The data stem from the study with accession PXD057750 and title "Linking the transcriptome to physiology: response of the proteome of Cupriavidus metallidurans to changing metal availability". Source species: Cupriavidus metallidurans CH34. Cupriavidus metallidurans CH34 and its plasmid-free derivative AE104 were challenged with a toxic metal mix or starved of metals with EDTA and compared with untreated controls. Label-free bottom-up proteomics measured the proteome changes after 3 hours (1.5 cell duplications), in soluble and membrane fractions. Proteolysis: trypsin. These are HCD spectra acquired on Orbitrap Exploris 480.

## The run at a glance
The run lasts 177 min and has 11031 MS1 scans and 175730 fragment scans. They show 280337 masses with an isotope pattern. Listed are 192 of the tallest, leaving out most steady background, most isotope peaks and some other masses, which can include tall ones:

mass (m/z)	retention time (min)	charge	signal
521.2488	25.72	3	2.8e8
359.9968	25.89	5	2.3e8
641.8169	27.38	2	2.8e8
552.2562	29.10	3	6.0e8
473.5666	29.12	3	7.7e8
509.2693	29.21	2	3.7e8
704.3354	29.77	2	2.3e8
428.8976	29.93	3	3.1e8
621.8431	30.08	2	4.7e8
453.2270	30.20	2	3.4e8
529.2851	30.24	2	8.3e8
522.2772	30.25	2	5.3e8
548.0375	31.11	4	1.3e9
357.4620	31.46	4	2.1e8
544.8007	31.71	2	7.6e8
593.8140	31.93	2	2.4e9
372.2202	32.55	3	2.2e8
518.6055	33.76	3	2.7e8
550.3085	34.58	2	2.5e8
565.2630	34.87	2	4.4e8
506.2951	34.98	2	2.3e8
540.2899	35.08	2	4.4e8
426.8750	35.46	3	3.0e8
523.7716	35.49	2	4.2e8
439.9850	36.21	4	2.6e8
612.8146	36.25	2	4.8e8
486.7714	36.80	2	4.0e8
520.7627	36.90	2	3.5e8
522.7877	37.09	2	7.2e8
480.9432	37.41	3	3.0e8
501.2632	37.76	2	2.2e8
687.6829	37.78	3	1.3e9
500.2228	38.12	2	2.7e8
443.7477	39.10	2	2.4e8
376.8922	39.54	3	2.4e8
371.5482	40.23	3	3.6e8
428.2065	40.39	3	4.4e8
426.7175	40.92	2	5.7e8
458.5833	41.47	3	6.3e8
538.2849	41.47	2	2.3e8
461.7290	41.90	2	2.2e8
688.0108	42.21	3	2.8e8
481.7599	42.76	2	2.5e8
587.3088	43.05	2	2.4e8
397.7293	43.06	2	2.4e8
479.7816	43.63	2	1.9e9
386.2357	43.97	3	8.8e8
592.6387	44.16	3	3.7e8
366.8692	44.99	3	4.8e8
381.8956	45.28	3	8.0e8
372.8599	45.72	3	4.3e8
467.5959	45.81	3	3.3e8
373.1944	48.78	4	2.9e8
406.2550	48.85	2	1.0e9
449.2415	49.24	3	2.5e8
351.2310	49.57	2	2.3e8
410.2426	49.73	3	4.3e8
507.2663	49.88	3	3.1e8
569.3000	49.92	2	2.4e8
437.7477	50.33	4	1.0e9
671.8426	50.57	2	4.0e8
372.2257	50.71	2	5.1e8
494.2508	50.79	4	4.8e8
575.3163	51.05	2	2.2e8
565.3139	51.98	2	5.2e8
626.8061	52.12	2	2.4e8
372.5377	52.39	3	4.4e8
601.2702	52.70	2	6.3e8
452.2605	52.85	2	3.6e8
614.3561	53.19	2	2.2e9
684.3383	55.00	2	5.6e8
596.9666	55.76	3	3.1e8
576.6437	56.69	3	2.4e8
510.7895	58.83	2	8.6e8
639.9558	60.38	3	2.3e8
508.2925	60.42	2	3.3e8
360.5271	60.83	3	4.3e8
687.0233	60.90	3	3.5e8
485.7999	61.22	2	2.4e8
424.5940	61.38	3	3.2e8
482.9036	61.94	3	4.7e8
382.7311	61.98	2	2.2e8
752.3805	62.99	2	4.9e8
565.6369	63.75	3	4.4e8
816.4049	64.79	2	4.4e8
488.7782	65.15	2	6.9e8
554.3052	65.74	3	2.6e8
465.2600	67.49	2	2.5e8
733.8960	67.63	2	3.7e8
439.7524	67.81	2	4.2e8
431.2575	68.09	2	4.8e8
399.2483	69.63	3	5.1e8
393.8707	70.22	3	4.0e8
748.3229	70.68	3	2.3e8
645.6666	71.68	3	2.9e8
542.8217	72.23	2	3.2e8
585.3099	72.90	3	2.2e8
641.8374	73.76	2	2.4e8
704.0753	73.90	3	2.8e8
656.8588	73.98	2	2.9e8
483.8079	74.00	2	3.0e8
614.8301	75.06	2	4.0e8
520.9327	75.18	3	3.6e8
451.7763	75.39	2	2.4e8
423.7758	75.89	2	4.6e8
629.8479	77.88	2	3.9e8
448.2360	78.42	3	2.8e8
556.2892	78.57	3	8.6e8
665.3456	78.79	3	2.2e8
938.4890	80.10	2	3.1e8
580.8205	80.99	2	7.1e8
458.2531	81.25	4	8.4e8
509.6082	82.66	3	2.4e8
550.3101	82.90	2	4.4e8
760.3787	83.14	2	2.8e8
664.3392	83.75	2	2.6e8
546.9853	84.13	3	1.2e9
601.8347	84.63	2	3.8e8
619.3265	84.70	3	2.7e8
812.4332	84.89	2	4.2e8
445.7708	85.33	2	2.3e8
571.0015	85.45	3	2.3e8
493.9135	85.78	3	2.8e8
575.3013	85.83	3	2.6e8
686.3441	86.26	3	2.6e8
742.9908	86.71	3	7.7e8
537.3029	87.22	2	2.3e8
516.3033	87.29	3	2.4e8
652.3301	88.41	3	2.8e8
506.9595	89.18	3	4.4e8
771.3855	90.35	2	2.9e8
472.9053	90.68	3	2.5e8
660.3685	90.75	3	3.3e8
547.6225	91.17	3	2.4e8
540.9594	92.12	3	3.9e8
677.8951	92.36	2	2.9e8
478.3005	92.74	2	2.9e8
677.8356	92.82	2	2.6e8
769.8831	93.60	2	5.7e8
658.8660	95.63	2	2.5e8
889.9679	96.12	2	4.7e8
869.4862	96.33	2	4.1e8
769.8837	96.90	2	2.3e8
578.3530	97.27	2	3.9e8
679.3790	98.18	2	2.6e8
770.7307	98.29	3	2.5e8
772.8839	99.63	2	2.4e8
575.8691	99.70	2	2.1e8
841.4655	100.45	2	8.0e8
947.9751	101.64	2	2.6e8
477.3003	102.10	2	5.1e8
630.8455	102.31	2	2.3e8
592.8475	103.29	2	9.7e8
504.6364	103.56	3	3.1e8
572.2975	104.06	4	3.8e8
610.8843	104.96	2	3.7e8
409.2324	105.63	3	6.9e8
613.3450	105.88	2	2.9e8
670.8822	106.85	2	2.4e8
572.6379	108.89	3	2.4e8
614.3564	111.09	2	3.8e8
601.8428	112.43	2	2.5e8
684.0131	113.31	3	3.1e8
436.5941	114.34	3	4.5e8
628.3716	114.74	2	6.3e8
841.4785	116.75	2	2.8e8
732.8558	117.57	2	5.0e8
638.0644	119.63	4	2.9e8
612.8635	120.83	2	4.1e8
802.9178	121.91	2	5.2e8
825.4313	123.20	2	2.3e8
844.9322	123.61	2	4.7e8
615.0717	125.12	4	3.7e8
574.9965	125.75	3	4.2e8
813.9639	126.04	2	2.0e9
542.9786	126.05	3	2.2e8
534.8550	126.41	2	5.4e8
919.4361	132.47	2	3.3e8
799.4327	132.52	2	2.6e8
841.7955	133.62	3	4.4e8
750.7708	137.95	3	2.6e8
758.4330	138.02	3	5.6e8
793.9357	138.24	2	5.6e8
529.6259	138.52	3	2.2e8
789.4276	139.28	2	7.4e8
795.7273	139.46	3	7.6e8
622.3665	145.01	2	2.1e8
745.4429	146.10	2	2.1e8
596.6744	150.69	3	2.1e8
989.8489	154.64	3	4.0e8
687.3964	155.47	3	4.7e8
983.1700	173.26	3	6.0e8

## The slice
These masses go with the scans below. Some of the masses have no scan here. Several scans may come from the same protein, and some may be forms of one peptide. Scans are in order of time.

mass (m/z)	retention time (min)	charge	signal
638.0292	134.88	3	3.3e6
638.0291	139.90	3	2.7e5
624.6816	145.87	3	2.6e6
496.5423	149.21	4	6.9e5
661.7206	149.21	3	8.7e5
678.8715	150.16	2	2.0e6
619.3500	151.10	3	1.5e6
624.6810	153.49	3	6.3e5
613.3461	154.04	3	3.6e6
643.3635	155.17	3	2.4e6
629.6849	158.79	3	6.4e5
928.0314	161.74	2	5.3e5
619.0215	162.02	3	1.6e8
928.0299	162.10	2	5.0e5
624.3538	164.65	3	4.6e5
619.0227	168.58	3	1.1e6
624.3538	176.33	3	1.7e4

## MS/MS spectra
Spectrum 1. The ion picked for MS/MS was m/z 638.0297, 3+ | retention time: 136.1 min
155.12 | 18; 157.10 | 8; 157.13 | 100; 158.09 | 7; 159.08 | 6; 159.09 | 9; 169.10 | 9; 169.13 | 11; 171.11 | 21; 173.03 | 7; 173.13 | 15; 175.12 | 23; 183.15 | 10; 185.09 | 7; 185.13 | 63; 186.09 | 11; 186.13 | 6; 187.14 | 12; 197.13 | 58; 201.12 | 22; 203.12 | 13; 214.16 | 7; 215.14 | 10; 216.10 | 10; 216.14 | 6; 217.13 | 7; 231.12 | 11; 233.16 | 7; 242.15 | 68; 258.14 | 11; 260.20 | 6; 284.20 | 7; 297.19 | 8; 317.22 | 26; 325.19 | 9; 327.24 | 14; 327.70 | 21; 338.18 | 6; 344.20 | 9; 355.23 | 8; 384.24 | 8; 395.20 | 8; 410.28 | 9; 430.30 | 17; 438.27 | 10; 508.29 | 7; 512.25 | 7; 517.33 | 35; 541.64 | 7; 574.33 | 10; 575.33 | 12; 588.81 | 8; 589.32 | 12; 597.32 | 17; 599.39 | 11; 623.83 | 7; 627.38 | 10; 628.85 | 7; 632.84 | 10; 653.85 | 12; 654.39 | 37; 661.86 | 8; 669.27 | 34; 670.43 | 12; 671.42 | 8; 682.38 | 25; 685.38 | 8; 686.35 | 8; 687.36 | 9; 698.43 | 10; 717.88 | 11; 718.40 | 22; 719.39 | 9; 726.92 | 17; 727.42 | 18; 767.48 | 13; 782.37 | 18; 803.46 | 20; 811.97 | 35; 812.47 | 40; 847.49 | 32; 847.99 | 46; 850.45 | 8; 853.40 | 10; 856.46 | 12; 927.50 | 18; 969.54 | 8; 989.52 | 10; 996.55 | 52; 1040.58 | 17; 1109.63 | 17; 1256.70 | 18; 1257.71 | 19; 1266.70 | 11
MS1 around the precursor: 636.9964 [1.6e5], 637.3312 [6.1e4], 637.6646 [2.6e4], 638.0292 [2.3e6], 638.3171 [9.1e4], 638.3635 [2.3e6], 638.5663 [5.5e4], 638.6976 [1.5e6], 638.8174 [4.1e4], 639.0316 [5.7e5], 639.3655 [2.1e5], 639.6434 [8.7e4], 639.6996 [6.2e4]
Likeliest peptide: IAGLLM[Carbamidomethyl]FINDIHSLGLK [possible]
From: ABC-type transporter, periplasmic component (Rmet_3518, Q1LHI6), if the peptide is right
Peak annotations: a2 = 157.13, b3 = 242.15, b2 = 185.13, y9 = 996.55, y6 = 654.39, y5 = 517.33, y3 = 317.22, y6^2 = 327.70, b7 = 803.46, y11 13C = 1257.71, y11 = 1256.70, y10 = 1109.63, y4 = 430.30, a4 = 327.24, y7 = 767.48, int. SLG = 258.14, y7^2 = 384.24, int. HSLG = 395.20, b4 = 355.23, y11^2 = 628.85, int. GLL = 284.20, a3 = 214.16, y2 = 260.20, int. IHS = 338.18

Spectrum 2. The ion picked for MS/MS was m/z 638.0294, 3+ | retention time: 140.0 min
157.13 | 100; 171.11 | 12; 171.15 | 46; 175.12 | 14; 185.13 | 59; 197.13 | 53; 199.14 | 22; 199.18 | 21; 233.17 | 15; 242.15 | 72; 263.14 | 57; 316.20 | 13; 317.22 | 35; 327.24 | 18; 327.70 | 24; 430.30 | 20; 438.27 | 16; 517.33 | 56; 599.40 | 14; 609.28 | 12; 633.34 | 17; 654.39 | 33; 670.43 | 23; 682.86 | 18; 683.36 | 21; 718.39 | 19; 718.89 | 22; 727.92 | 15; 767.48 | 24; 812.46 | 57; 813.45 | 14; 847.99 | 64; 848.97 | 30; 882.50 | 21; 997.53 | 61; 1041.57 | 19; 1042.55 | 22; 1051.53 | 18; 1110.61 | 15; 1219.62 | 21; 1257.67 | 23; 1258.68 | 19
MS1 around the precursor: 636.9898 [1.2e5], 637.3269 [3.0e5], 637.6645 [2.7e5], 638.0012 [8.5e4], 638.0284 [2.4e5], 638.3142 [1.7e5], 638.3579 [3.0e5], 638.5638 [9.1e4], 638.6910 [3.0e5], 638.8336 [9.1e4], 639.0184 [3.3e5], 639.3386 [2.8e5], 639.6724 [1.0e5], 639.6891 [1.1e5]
Likeliest peptide: IAGLLM[Carbamidomethyl]FINDIHSLGLK [possible]; or [Carbamidomethyl]-IAGLLMFINDIHSLGLK [unlikely]
The doubt is over which residue is modified.
From: ABC-type transporter, periplasmic component (Rmet_3518, Q1LHI6), if the peptide is right
Peak annotations (first sequence): a2 = 157.13, b3 = 242.15, b2 = 185.13, y5 = 517.33, y3 = 317.22, y6 = 654.39, y6^2 = 327.70, y7 = 767.48, y8 = 882.50, y4 = 430.30, b11 = 1258.68

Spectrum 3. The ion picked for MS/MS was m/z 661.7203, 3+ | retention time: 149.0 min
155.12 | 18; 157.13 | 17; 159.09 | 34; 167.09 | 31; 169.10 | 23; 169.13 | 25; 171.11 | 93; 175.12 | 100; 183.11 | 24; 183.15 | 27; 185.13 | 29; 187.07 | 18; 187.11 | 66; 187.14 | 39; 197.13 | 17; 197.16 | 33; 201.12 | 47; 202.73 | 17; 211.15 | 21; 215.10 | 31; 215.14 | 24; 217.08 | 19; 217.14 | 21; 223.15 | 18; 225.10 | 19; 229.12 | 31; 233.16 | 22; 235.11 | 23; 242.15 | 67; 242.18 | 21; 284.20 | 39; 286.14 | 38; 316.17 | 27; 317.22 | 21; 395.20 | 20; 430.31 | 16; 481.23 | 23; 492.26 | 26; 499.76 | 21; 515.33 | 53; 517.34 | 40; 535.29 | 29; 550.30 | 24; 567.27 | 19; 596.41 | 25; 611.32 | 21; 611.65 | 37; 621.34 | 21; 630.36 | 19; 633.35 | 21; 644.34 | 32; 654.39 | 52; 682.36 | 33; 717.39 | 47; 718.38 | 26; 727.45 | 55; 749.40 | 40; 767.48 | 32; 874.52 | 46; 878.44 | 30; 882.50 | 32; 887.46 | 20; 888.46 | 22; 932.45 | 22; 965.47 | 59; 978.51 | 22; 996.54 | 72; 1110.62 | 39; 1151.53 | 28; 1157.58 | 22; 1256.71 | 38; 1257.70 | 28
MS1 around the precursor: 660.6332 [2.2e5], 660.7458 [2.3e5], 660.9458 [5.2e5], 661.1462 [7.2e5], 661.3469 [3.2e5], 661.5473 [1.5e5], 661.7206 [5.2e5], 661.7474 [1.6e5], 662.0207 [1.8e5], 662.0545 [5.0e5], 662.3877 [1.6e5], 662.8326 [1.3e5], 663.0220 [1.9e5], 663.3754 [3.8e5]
Likeliest peptide: KIAGLLMFINDIHSLGLK [confident]
From: ABC-type transporter, periplasmic component (Rmet_3518, Q1LHI6)
Peak annotations: y9 = 996.54, int. IAG = 242.15, b7 = 727.45, y6 = 654.39, b8 = 874.52, y5 = 517.34, int. GLL = 284.20, y11 = 1256.71, y8 = 882.50, y7 = 767.48, b6 = 596.41, b5-H2O^2 = 233.16, y3 = 317.22, b2 = 242.18, int. HSLG = 395.20, y4 = 430.31

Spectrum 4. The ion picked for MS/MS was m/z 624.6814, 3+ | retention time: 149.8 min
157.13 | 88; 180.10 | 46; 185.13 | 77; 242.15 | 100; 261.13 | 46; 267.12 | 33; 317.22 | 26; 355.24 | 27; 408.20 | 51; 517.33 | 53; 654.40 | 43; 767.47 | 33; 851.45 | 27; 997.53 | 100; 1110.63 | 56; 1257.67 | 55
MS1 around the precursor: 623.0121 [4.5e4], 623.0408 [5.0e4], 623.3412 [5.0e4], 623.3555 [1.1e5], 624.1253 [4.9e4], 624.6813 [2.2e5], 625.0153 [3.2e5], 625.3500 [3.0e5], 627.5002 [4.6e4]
Relative to scan 3, the neutral mass is about 111.12 Da lighter. The peaks in common include scan 3's y3, y5, y6 and y7.
Likeliest peptide: IAGLLM[Oxidation]FIN[Deamidated]DIHSLGLK [probable]
From: ABC-type transporter, periplasmic component (Rmet_3518, Q1LHI6)
Peak annotations: b3 = 242.15, y9 = 997.53, a2 = 157.13, b2 = 185.13, y10 = 1110.63, y11 = 1257.67, y5 = 517.33, int. LM[Oxidation]F = 408.20, int. LM[Oxidation] = 261.13, y6 = 654.40, y7 = 767.47, b4 = 355.24, y3 = 317.22

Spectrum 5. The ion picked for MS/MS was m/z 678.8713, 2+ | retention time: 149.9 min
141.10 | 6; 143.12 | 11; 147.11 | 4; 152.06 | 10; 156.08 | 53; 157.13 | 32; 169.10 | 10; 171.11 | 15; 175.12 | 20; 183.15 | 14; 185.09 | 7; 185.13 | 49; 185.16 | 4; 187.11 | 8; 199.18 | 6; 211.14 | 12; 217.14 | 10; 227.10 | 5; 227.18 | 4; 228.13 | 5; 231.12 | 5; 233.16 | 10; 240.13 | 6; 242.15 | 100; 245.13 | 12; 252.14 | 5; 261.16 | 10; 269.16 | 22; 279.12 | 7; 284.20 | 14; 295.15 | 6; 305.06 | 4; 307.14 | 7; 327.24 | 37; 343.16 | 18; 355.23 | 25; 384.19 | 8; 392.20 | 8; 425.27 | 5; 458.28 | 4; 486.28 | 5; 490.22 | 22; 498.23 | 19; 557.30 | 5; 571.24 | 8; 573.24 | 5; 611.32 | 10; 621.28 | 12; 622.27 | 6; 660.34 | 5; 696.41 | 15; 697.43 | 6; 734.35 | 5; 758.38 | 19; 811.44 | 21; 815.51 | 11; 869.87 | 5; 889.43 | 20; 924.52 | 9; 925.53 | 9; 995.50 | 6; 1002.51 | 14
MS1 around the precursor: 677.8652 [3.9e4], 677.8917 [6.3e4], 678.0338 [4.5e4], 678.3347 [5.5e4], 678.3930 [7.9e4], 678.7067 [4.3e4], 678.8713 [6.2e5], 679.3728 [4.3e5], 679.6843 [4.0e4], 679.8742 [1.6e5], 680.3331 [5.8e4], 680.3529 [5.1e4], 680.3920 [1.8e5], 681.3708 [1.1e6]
Compared with scan 4, the neutral mass is about 515.29 Da lighter. Shared peaks include scan 4's b2, b3 and b4.
Likeliest peptide: IAGLLMFINDIH [confident]
From: ABC-type transporter, periplasmic component (Rmet_3518, Q1LHI6)
Peak annotations: b3 = 242.15, y1 = 156.08, b2 = 185.13, a4 = 327.24, a2 = 157.13, b4 = 355.23, y2 = 269.16, y7 = 889.43, y6 = 758.38, y4 = 498.23, int. IND = 343.16, int. GL = 171.11, y8 = 1002.51, int. GLL = 284.20, int. LM = 245.13, int. GL-CO = 143.12, int. FI = 261.16, int. LM-CO = 217.14, y5 = 611.32, int. FI-CO = 233.16, int. LMF = 392.20, y3 = 384.19, int. MF = 279.12, int. LL-CO = 199.18, int. IN = 228.13, int. LL = 227.18

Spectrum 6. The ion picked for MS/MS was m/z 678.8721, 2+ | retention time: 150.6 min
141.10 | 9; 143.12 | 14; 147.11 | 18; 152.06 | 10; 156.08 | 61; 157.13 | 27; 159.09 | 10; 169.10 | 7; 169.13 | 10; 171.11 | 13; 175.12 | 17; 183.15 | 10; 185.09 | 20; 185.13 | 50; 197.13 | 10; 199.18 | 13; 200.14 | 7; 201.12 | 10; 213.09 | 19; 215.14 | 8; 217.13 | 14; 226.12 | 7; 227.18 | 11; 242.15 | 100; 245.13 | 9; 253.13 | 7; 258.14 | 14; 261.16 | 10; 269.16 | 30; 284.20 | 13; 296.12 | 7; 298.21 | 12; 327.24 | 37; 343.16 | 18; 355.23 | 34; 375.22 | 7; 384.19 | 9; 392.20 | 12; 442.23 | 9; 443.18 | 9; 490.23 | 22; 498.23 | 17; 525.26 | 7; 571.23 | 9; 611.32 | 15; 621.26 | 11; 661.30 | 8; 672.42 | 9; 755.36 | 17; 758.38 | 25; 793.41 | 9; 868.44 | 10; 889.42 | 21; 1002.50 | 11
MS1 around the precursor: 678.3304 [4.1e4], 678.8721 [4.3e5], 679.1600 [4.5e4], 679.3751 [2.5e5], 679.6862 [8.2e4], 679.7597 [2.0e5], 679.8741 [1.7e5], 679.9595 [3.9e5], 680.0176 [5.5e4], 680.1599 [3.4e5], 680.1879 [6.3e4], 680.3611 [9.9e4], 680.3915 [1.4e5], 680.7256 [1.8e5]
The same precursor as scan 5. The peaks in common include that scan's y1, y2, y3, y4, y5, y6, y7 and y8.
Likeliest peptide: IAGLLMFINDIH [confident]
From: ABC-type transporter, periplasmic component (Rmet_3518, Q1LHI6)
Peak annotations: b3 = 242.15, y1 = 156.08, b2 = 185.13, a4 = 327.24, b4 = 355.23, y2 = 269.16, a2 = 157.13, y6 = 758.38, int. FIND = 490.23, y7 = 889.42, int. IND = 343.16, y4 = 498.23, y5 = 611.32, int. GL-CO = 143.12, int. LL-CO = 199.18, int. GLL = 284.20, int. GL = 171.11, int. LMF = 392.20, y8 = 1002.50, int. LL = 227.18, int. FI = 261.16, y3 = 384.19

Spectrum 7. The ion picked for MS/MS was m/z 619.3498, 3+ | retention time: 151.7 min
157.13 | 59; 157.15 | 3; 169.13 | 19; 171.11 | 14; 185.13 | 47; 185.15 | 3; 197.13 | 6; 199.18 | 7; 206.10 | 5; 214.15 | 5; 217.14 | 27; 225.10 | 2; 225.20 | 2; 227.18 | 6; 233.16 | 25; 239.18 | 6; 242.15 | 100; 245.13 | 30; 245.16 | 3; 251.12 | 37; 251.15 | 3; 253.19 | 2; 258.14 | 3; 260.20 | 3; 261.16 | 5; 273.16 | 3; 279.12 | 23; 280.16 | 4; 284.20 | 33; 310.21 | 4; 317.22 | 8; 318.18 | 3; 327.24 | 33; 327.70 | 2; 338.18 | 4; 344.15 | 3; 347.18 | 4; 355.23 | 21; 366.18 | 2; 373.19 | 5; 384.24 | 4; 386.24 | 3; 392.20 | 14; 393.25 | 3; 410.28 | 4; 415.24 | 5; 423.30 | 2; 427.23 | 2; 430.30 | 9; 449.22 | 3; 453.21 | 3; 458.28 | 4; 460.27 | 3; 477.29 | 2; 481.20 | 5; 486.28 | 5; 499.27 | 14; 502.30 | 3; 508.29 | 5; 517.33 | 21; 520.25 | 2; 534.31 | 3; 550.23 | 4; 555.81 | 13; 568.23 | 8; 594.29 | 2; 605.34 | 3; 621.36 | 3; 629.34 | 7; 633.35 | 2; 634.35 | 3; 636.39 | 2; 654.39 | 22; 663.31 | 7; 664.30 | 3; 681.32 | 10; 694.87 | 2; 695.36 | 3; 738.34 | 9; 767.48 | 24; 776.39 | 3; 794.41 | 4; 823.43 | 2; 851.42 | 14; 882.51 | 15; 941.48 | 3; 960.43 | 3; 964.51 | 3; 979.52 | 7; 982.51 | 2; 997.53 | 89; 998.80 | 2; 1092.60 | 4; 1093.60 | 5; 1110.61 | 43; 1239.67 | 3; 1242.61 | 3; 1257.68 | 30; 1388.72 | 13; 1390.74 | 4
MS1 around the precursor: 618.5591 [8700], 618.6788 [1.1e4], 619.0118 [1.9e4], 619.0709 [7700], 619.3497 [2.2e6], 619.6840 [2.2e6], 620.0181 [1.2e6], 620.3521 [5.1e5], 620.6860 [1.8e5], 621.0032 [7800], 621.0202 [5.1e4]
Compared with scan 4, this peptide measures about 15.99 Da lighter. Recurring here: that scan's b4, y3, y5, y6, y7, y9, y10 and y11.
Likeliest peptide: IAGLLMFIN[Deamidated]DIHSLGLK [confident]
From: ABC-type transporter, periplasmic component (Rmet_3518, Q1LHI6)
Peak annotations: b3 = 242.15, y9 = 997.53, a2 = 157.13, b2 = 185.13, y10 = 1110.61, int. MF-CO = 251.12, a4 = 327.24, int. GLL = 284.20, int. LM = 245.13, y11 = 1257.68, int. LM-CO = 217.14, int. FI-CO = 233.16, y7 = 767.48, int. MF = 279.12, y6 = 654.39, b4 = 355.23, y5 = 517.33, y8 = 882.51, y9^2 = 499.27, int. GL = 171.11, int. LMF = 392.20, y12 = 1388.72, y10^2 = 555.81, y4 = 430.30, y3 = 317.22, int. LL-CO = 199.18, y11^2 = 629.34, y9-H2O = 979.52, int. LL = 227.18, a3 = 214.15, int. N[Deamidated]DIH = 481.20, y10-NH3 = 1093.60, int. FI = 261.16, int. GLLM = 415.24, y10-H2O = 1092.60, int. IHS = 338.18, y7^2 = 384.24, y11-H2O = 1239.67, y2 = 260.20, int. SLG = 258.14, y12^2 13C = 695.36, int. DIHS = 453.21, int. IH = 251.15, int. IN[Deamidated]D = 344.15, int. HS = 225.10, y12^2 = 694.87, int. DIH = 366.18, y6^2 = 327.70, y6-H2O = 636.39

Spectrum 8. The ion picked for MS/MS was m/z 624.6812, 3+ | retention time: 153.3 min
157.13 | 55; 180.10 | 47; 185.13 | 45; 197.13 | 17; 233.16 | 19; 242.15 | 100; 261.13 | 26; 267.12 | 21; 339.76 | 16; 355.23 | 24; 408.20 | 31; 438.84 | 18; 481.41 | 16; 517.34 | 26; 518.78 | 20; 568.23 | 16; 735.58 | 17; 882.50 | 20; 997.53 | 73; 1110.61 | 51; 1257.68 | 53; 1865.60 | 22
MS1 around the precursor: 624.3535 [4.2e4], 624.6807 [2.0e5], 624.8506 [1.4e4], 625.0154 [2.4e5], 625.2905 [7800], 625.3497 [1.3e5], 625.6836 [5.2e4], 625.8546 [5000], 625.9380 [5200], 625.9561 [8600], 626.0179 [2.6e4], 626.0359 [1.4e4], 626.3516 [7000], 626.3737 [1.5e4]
The same precursor as scan 4, but 4 min later. Recurring here: that scan's b2, b3, b4, y5, y9, y10 and y11.
Likeliest peptide: IAGLLM[Oxidation]FIN[Deamidated]DIHSLGLK [confident]
From: ABC-type transporter, periplasmic component (Rmet_3518, Q1LHI6)
Peak annotations: b3 = 242.15, y9 = 997.53, a2 = 157.13, y11 = 1257.68, y10 = 1110.61, b2 = 185.13, int. LM[Oxidation]F = 408.20, y5 = 517.34, int. LM[Oxidation] = 261.13, b4 = 355.23, y8 = 882.50

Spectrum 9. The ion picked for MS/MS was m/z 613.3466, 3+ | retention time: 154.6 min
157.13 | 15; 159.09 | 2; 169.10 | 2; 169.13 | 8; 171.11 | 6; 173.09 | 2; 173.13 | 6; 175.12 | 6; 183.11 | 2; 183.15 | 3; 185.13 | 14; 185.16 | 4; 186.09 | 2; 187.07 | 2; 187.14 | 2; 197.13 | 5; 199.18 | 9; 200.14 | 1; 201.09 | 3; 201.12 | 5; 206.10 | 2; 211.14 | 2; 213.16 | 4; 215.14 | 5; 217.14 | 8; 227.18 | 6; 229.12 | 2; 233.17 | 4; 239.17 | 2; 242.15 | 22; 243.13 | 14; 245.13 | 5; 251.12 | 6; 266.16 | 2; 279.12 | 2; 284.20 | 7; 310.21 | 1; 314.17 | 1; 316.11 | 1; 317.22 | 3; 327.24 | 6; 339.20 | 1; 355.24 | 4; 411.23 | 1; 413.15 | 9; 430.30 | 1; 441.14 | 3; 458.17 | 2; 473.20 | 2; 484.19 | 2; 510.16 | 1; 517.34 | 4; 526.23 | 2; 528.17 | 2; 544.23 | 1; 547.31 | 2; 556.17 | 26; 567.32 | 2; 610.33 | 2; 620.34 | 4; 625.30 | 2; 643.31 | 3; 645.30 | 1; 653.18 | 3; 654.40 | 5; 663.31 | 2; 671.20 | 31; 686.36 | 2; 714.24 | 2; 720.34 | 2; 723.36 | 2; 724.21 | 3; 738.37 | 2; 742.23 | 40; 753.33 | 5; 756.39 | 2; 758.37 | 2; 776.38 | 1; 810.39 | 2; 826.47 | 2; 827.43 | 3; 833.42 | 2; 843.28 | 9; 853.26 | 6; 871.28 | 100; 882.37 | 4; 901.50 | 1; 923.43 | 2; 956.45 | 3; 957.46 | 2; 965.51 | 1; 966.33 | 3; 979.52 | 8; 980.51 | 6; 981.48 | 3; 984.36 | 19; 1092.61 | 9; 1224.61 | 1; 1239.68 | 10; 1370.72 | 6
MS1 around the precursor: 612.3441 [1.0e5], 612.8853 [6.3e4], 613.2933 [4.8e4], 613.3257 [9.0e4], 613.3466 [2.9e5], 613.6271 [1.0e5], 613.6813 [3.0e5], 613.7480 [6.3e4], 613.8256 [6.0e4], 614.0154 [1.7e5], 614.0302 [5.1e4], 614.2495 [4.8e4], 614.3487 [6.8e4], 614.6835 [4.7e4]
Relative to scan 7, this peptide measures about 18.01 Da lighter. The peaks in common include scan 7's b2, b3, b4, y3, y4, y5 and y6. Moved by the same mass, divided by the ion's charge: scan 7's y9 to 979.52, y10 to 1092.61, y11 to 1239.68, y11^2 to 620.34, y12 to 1370.72.
Likeliest peptide: IAGLLMFIN[Ammonia-loss]DIHSLGLK [likely]
From: ABC-type transporter, periplasmic component (Rmet_3518, Q1LHI6), if the peptide is right
Peak annotations: b3 = 242.15, a2 = 157.13, b2 = 185.13, y11 = 1239.68, y10 = 1092.61, y9 = 979.52, a4 = 327.24, y12 = 1370.72, y6 = 654.40, y11^2 = 620.34, b4 = 355.24, y5 = 517.34, y3 = 317.22, y4 = 430.30

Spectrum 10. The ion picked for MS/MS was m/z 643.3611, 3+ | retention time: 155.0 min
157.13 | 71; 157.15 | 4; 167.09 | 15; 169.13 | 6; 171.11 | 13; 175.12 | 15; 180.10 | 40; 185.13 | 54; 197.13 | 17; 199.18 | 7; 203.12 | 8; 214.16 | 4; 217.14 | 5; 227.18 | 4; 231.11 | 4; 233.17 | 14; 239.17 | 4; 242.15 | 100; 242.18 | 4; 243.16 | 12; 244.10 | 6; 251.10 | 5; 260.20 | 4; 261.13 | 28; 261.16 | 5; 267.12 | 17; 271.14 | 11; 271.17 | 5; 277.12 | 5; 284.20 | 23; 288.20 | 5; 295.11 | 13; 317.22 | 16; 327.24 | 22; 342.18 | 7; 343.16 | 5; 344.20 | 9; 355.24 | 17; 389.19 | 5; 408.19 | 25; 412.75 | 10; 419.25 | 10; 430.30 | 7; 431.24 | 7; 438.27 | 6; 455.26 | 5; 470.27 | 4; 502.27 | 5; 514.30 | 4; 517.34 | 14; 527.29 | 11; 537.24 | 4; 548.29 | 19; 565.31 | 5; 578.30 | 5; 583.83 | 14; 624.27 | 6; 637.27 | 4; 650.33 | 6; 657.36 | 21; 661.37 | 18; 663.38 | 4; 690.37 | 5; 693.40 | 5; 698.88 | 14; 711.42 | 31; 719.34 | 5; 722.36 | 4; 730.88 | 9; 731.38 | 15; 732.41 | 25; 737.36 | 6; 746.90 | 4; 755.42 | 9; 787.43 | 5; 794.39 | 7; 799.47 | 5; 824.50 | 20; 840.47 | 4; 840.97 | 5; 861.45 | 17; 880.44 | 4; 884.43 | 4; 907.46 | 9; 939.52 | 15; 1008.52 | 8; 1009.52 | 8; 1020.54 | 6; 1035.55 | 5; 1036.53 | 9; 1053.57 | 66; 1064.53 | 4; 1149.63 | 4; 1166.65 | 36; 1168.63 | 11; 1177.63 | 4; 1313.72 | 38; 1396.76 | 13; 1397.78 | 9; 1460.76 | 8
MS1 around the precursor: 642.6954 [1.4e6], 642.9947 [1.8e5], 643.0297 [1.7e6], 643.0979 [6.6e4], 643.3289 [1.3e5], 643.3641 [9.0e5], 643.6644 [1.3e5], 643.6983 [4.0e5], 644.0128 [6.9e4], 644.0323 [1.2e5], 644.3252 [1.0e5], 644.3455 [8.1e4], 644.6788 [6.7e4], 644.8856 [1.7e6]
Compared with scan 4, this peptide measures about 56.04 Da heavier. The peaks in common include that scan's b2, b3, b4, y3 and y5. Moved by the same mass: that scan's y9 to 1053.57, y10 to 1166.65, y11 to 1313.72.
Likeliest peptide: IAGLLM[Oxidation]FINDIH[Carbamidomethyl]SLGLK [probable]
From: ABC-type transporter, periplasmic component (Rmet_3518, Q1LHI6)
Peak annotations: b3 = 242.15, a2 = 157.13, y9 = 1053.57, b2 = 185.13, y11 = 1313.72, y10 = 1166.65, y6 = 711.42, int. LM[Oxidation] = 261.13, int. LM[Oxidation]F = 408.19, int. GLL = 284.20, a4 = 327.24, y11^2 = 657.36, y7 = 824.50, int. M[Oxidation]F-CO = 267.12, b4 = 355.24, y3 = 317.22, y8 = 939.52, y12^2 13C = 731.38, y12-CH4SO^2 = 698.88, int. FI-CO = 233.17, y5 = 517.34, y10^2 = 583.83, int. GL = 171.11, y12-CH4SO = 1396.76, int. M[Oxidation]F = 295.11, b3 13C = 243.16, y9^2 = 527.29, y7^2 = 412.75, y13-CH4SO^2 = 755.42, y9-NH3 = 1036.53, y12^2 = 730.88, y12 = 1460.76, y4 = 430.30, int. LL-CO = 199.18, y13^2 = 787.43, y9-H2O = 1035.55, y6-H2O = 693.40, int. FI = 261.16, int. IND = 343.16, y2 = 260.20, a3 = 214.16, y8^2 = 470.27, int. LL = 227.18, y10-NH3 = 1149.63, int. NDIH[Carbamidomethyl] = 537.24, y12-NH3^2 = 722.36

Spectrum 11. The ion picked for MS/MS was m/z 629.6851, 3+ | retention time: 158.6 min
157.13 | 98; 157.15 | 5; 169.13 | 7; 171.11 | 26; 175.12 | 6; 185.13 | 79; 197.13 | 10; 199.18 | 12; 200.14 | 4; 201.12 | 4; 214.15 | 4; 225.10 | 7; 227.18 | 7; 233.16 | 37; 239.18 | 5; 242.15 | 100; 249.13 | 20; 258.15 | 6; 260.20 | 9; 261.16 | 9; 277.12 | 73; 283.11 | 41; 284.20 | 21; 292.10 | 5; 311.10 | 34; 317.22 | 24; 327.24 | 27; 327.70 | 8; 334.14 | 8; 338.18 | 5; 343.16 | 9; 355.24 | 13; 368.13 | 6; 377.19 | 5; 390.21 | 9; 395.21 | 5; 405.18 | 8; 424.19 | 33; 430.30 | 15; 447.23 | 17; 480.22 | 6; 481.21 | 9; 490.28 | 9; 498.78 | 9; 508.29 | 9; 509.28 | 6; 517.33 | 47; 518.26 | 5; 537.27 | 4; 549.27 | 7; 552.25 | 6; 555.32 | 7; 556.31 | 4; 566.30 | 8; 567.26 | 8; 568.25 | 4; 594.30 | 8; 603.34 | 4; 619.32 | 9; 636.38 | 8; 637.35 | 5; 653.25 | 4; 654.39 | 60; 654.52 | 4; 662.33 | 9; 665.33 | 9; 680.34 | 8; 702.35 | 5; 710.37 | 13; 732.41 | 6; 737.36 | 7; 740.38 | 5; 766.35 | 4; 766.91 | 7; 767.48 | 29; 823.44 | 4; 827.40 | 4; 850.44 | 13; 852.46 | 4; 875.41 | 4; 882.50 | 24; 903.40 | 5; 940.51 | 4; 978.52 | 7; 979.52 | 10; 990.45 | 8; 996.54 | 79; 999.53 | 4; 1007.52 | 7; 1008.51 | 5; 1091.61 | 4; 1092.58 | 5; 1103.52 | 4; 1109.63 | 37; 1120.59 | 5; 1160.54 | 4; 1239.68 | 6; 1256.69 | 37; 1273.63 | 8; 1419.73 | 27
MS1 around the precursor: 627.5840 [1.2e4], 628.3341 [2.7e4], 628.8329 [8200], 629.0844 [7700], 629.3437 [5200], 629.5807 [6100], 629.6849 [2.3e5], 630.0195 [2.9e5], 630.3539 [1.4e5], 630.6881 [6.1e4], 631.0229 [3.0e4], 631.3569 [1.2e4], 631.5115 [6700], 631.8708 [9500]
Relative to scan 7, the neutral mass is about 31.01 Da heavier. The peaks in common include scan 7's y2, y3, y4, y5, y6, y6^2, y7 and y8. Shifted by that mass, divided by the ion's charge: scan 7's y12 to 1419.73, y12^2 to 710.37.
Likeliest peptide: IAGLLM[Dioxidation]FINDIHSLGLK [probable]
From: ABC-type transporter, periplasmic component (Rmet_3518, Q1LHI6)
Peak annotations: b3 = 242.15, a2 = 157.13, y9 = 996.54, b2 = 185.13, int. LM[Dioxidation] = 277.12, y6 = 654.39, y5 = 517.33, int. M[Dioxidation]F-CO = 283.11, y10 = 1109.63, int. FI-CO = 233.16, y11 = 1256.69, int. M[Dioxidation]F = 311.10, int. LM[Dioxidation]F = 424.19, y7 = 767.48, y12 = 1419.73, a4 = 327.24, int. GL = 171.11, y3 = 317.22, y8 = 882.50, int. GLL = 284.20, int. LM[Dioxidation]-CO = 249.13, int. GLLM[Dioxidation] = 447.23, y4 = 430.30, y12^2 = 710.37, b4 = 355.24, int. LL-CO = 199.18, y9-NH3 = 979.52, int. LLM[Dioxidation] = 390.21, int. IND = 343.16, int. FI = 261.16, y2 = 260.20, y9^2 = 498.78, y6-H2O = 636.38, y6^2 = 327.70, int. LL = 227.18, y10^2 = 555.32, y13^2 = 766.91, int. HS = 225.10, y11-NH3 = 1239.68, int. NDIH = 480.22, int. SLG = 258.15, int. HSLG = 395.21, int. IHS = 338.18, int. LLM[Dioxidation]F = 537.27, y10-H2O = 1091.61, a3 = 214.15, int. SL = 201.12

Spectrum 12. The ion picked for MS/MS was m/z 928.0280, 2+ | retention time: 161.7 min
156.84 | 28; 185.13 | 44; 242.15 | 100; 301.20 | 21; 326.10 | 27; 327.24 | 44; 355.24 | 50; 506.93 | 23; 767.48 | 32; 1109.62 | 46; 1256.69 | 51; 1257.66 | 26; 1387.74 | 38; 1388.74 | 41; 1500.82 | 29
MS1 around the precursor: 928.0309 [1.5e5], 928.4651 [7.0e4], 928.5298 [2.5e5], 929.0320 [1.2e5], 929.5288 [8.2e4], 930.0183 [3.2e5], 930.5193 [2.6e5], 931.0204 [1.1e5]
Compared with scan 7, the neutral mass is about 0.99 Da lighter. Recurring here: scan 7's b2, b3, b4 and y7. Shifted by that mass: that scan's y10 to 1109.62, y11 to 1256.69, y12 to 1387.74.
Likeliest peptide: IAGLLMFINDIHSLGLK [probable]
From: ABC-type transporter, periplasmic component (Rmet_3518, Q1LHI6)
Peak annotations: b3 = 242.15, y11 = 1256.69, b4 = 355.24, y10 = 1109.62, a4 = 327.24, b2 = 185.13, y12 13C = 1388.74, y12 = 1387.74, y7 = 767.48, y13 = 1500.82

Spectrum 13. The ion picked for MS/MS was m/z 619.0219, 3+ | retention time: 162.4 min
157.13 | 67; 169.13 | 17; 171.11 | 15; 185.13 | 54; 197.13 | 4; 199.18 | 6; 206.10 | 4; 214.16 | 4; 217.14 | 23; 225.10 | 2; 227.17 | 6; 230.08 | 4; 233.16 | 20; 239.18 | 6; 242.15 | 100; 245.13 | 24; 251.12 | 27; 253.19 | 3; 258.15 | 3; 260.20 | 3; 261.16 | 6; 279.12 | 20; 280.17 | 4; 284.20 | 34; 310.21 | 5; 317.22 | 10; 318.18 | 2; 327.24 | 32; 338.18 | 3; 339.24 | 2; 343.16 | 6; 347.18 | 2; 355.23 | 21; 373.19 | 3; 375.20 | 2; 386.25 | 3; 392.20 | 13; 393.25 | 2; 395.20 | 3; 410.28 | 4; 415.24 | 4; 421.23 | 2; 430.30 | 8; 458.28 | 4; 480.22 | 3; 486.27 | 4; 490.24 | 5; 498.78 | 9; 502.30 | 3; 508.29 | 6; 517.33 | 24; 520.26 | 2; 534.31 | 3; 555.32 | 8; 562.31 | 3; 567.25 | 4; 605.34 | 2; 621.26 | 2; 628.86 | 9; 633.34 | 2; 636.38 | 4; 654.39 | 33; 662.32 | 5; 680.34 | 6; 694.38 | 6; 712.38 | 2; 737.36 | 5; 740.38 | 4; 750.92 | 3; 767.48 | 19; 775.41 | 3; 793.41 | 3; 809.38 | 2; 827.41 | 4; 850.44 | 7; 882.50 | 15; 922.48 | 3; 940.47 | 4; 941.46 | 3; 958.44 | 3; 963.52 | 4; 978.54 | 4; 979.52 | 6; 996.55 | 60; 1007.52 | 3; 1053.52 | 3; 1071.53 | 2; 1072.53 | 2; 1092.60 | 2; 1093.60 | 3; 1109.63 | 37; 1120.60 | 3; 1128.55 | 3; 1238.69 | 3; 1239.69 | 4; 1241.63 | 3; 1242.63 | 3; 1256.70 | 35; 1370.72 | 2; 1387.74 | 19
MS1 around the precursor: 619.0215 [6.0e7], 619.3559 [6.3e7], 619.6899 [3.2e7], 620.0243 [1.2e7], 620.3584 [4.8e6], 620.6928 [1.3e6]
Same neutral mass as scan 12, at another charge. The peaks in common include scan 12's b2, b3, b4, y7, y10, y11 and y12.
Likeliest peptide: IAGLLMFINDIHSLGLK [confident]
From: ABC-type transporter, periplasmic component (Rmet_3518, Q1LHI6)
Peak annotations: b3 = 242.15, a2 = 157.13, y9 = 996.55, b2 = 185.13, y10 = 1109.63, y11 = 1256.70, int. GLL = 284.20, y6 = 654.39, a4 = 327.24, int. MF-CO = 251.12, int. LM = 245.13, y5 = 517.33, int. LM-CO = 217.14, b4 = 355.23, int. MF = 279.12, int. FI-CO = 233.16, y7 = 767.48, y12 = 1387.74, y8 = 882.50, int. GL = 171.11, int. LMF = 392.20, y3 = 317.22, y11^2 = 628.86, y9^2 = 498.78, y10^2 = 555.32, y4 = 430.30, y9-NH3 = 979.52, y12^2 = 694.38, int. LL = 227.17, int. FI = 261.16, int. IND = 343.16, int. LL-CO = 199.18, y6-H2O = 636.38, y11-H2O 13C = 1239.69, y9-H2O = 978.54, a3 = 214.16, int. GLLM = 415.24, int. ND = 230.08, int. NDIH = 480.22, y2 = 260.20, y11-H2O = 1238.69, int. SLG = 258.15, y10-NH3 13C = 1093.60, y13^2 = 750.92, int. IHS = 338.18, int. HSLG = 395.20, y10-NH3 = 1092.60, int. HS = 225.10, int. FIN = 375.20, y12-NH3 = 1370.72

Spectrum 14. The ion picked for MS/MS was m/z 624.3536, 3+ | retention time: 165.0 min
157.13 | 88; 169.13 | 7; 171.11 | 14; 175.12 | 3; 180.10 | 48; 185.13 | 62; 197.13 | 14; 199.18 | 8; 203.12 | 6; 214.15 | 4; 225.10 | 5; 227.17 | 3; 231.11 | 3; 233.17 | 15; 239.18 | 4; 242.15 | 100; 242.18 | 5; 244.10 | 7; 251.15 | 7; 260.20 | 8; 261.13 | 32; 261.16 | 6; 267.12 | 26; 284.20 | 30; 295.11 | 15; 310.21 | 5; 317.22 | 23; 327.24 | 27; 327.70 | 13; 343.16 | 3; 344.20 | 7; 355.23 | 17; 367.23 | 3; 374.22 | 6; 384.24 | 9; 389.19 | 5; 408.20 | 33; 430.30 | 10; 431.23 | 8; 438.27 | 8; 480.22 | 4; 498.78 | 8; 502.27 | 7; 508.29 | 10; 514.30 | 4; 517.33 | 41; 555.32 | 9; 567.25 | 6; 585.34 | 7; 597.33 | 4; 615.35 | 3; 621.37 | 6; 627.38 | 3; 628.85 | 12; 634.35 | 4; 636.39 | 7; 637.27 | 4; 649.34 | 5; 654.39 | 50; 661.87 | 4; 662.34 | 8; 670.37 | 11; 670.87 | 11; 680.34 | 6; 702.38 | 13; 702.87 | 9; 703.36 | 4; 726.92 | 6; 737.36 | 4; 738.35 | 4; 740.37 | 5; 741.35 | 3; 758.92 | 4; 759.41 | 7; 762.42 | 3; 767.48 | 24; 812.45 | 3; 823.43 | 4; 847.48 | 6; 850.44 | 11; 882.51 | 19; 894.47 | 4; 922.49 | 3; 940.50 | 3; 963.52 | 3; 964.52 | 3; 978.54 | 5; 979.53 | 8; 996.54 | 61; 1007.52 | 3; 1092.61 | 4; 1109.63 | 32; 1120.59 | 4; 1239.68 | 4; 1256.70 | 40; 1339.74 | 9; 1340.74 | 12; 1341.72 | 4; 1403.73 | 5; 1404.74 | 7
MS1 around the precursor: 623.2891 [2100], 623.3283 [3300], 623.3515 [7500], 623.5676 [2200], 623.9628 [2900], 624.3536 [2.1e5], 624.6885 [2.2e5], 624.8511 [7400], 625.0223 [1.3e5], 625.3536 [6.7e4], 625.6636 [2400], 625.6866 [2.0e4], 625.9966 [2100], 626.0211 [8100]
Against scan 10, the neutral mass is about 57.02 Da lighter. Shared peaks include that scan's b2, b3, b4, y2, y3, y4 and y5. Shifted by that mass, divided by the ion's charge: that scan's y6 to 654.39, y7 to 767.48, y7^2 to 384.24, y8 to 882.51, y9 to 996.54.
Likeliest peptide: IAGLLM[Oxidation]FINDIHSLGLK [confident]
From: ABC-type transporter, periplasmic component (Rmet_3518, Q1LHI6)
Peak annotations: b3 = 242.15, a2 = 157.13, b2 = 185.13, y9 = 996.54, y6 = 654.39, y5 = 517.33, y11 = 1256.70, int. LM[Oxidation]F = 408.20, int. LM[Oxidation] = 261.13, y10 = 1109.63, int. GLL = 284.20, a4 = 327.24, int. M[Oxidation]F-CO = 267.12, y7 = 767.48, y3 = 317.22, y8 = 882.51, b4 = 355.23, int. M[Oxidation]F = 295.11, int. FI-CO = 233.17, int. GL = 171.11, y12^2 = 702.38, y6^2 = 327.70, y11^2 = 628.85, y12-CH4SO^2 13C = 670.87, y12-CH4SO^2 = 670.37, y4 = 430.30, y10^2 = 555.32, y7^2 = 384.24, int. GLLM[Oxidation] = 431.23, y2 = 260.20, y9-NH3 = 979.53, int. LL-CO = 199.18, y9^2 = 498.78, y12 13C = 1404.74, y13^2 13C = 759.41, int. IH = 251.15, y6-H2O = 636.39, y13-CH4SO^2 = 726.92, int. FI = 261.16, y12 = 1403.73, int. HS = 225.10, y9-H2O = 978.54, y10-NH3 = 1092.61, a3 = 214.15, y13^2 = 758.92, int. NDIH = 480.22, b6 = 615.35, b7 = 762.42, int. LL = 227.17, int. IND = 343.16

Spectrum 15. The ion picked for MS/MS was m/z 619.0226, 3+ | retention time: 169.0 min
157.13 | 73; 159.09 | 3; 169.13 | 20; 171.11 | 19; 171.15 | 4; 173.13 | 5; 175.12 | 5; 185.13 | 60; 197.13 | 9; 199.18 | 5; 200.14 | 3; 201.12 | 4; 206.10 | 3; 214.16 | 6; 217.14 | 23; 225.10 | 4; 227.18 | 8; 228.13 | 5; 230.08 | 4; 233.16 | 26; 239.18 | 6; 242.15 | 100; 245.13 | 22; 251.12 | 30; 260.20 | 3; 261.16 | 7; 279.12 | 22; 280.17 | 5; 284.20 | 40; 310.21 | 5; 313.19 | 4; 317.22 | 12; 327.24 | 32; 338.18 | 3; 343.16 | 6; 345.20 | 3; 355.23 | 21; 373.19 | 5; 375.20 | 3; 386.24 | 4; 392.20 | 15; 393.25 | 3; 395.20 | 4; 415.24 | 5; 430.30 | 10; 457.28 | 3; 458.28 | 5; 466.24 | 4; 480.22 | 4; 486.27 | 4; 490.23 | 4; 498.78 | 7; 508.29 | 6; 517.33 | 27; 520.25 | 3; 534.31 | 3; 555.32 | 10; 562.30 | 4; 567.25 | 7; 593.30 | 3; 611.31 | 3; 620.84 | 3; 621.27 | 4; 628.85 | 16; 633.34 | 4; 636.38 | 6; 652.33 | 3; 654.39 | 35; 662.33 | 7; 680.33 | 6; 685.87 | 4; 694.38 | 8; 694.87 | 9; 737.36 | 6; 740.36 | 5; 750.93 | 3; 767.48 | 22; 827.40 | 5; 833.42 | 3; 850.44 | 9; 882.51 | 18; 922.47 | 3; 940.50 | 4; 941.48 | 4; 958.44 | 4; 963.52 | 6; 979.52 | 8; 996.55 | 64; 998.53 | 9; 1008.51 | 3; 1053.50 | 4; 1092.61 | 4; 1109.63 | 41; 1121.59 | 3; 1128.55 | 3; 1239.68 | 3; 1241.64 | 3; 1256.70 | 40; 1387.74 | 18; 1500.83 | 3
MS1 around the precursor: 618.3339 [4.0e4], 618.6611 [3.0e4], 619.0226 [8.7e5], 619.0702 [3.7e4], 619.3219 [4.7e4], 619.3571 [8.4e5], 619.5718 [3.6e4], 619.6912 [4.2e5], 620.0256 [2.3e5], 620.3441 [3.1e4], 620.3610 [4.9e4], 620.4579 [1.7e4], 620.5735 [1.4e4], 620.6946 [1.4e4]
Same precursor as scan 13, but 7 min later. The peaks in common include scan 13's y9, y9^2, y10, y10^2, y11, y11^2, y12 and y12^2.
Likeliest peptide: IAGLLMFINDIHSLGLK [confident]
From: ABC-type transporter, periplasmic component (Rmet_3518, Q1LHI6)
Peak annotations: b3 = 242.15, a2 = 157.13, y9 = 996.55, b2 = 185.13, y10 = 1109.63, int. GLL = 284.20, y11 = 1256.70, y6 = 654.39, a4 = 327.24, int. MF-CO = 251.12, y5 = 517.33, int. FI-CO = 233.16, int. LM-CO = 217.14, y7 = 767.48, int. LM = 245.13, int. MF = 279.12, b4 = 355.23, int. GL = 171.11, y8 = 882.51, y12 = 1387.74, y11^2 = 628.85, int. LMF = 392.20, y3 = 317.22, y10^2 = 555.32, y4 = 430.30, y12^2 = 694.38, int. LL = 227.18, y9-NH3 = 979.52, int. FI = 261.16, y9^2 = 498.78, a3 = 214.16, int. IND = 343.16, int. LL-CO = 199.18, int. IN = 228.13, int. GLLM = 415.24, int. SL-CO = 173.13, int. FIND = 490.23, int. ND = 230.08, int. HSLG = 395.20, int. HS = 225.10, y10-NH3 = 1092.61, int. SL = 201.12, y2 = 260.20, y13 = 1500.83, int. IN-CO = 200.14, y11-NH3 = 1239.68, int. IHS = 338.18

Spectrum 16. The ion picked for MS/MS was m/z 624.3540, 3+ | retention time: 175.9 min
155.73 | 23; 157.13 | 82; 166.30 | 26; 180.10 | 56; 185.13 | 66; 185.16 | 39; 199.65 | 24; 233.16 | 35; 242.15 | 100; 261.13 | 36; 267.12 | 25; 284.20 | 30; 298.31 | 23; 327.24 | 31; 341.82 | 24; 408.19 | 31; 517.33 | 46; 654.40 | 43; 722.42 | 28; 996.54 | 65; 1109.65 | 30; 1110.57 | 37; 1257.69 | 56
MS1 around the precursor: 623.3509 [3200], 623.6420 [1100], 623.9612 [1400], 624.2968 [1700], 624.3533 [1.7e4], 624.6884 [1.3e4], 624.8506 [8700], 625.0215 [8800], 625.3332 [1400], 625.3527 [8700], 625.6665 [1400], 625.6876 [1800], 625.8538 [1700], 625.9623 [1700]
Same precursor as scan 14, but 11 min later. Recurring here: scan 14's b2, b3, y5, y6 and y9.
Likeliest peptide: IAGLLM[Oxidation]FINDIHSLGLK [probable]
From: ABC-type transporter, periplasmic component (Rmet_3518, Q1LHI6)
Peak annotations: b3 = 242.15, a2 = 157.13, b2 = 185.13, y9 = 996.54, y5 = 517.33, y6 = 654.40, int. LM[Oxidation] = 261.13, int. LM[Oxidation]F = 408.19

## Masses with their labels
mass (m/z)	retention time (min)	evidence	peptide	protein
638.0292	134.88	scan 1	IAGLLM[Carbamidomethyl]FINDIHSLGLK (uncertain)	ABC-type transporter, periplasmic component (Q1LHI6), if the peptide is right
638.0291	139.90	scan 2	IAGLLM[Carbamidomethyl]FINDIHSLGLK (only a guess)	ABC-type transporter, periplasmic component (Q1LHI6), if the peptide is right
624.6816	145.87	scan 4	IAGLLM[Oxidation]FIN[Deamidated]DIHSLGLK	ABC-type transporter, periplasmic component (Q1LHI6)
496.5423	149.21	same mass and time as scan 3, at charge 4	KIAGLLMFINDIHSLGLK	ABC-type transporter, periplasmic component (Q1LHI6)
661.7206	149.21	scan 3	KIAGLLMFINDIHSLGLK	ABC-type transporter, periplasmic component (Q1LHI6)
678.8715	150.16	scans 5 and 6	IAGLLMFINDIH	ABC-type transporter, periplasmic component (Q1LHI6)
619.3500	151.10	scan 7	IAGLLMFIN[Deamidated]DIHSLGLK	ABC-type transporter, periplasmic component (Q1LHI6)
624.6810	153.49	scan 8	IAGLLM[Oxidation]FIN[Deamidated]DIHSLGLK	ABC-type transporter, periplasmic component (Q1LHI6)
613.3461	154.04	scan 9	IAGLLMFIN[Ammonia-loss]DIHSLGLK (uncertain)	ABC-type transporter, periplasmic component (Q1LHI6), if the peptide is right
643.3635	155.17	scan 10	IAGLLM[Oxidation]FINDIH[Carbamidomethyl]SLGLK	ABC-type transporter, periplasmic component (Q1LHI6)
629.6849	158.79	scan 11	IAGLLM[Dioxidation]FINDIHSLGLK	ABC-type transporter, periplasmic component (Q1LHI6)
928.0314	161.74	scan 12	IAGLLMFINDIHSLGLK	ABC-type transporter, periplasmic component (Q1LHI6)
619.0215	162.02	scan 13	IAGLLMFINDIHSLGLK	ABC-type transporter, periplasmic component (Q1LHI6)
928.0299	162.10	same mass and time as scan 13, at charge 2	IAGLLMFINDIHSLGLK	ABC-type transporter, periplasmic component (Q1LHI6)
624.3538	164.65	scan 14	IAGLLM[Oxidation]FINDIHSLGLK	ABC-type transporter, periplasmic component (Q1LHI6)
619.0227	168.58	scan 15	IAGLLMFINDIHSLGLK	ABC-type transporter, periplasmic component (Q1LHI6)
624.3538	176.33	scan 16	IAGLLM[Oxidation]FINDIHSLGLK	ABC-type transporter, periplasmic component (Q1LHI6)

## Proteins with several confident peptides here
- Scans 3, 4, 5, 6, 7, 8, 10, 11, 12, 13, 14, 15 and 16: 3 peptides of ABC-type transporter, periplasmic component (Rmet_3518, Q1LHI6). These scans cover residues 251-268 of its 402 residues. Scans 1, 2 and 9 may belong here too.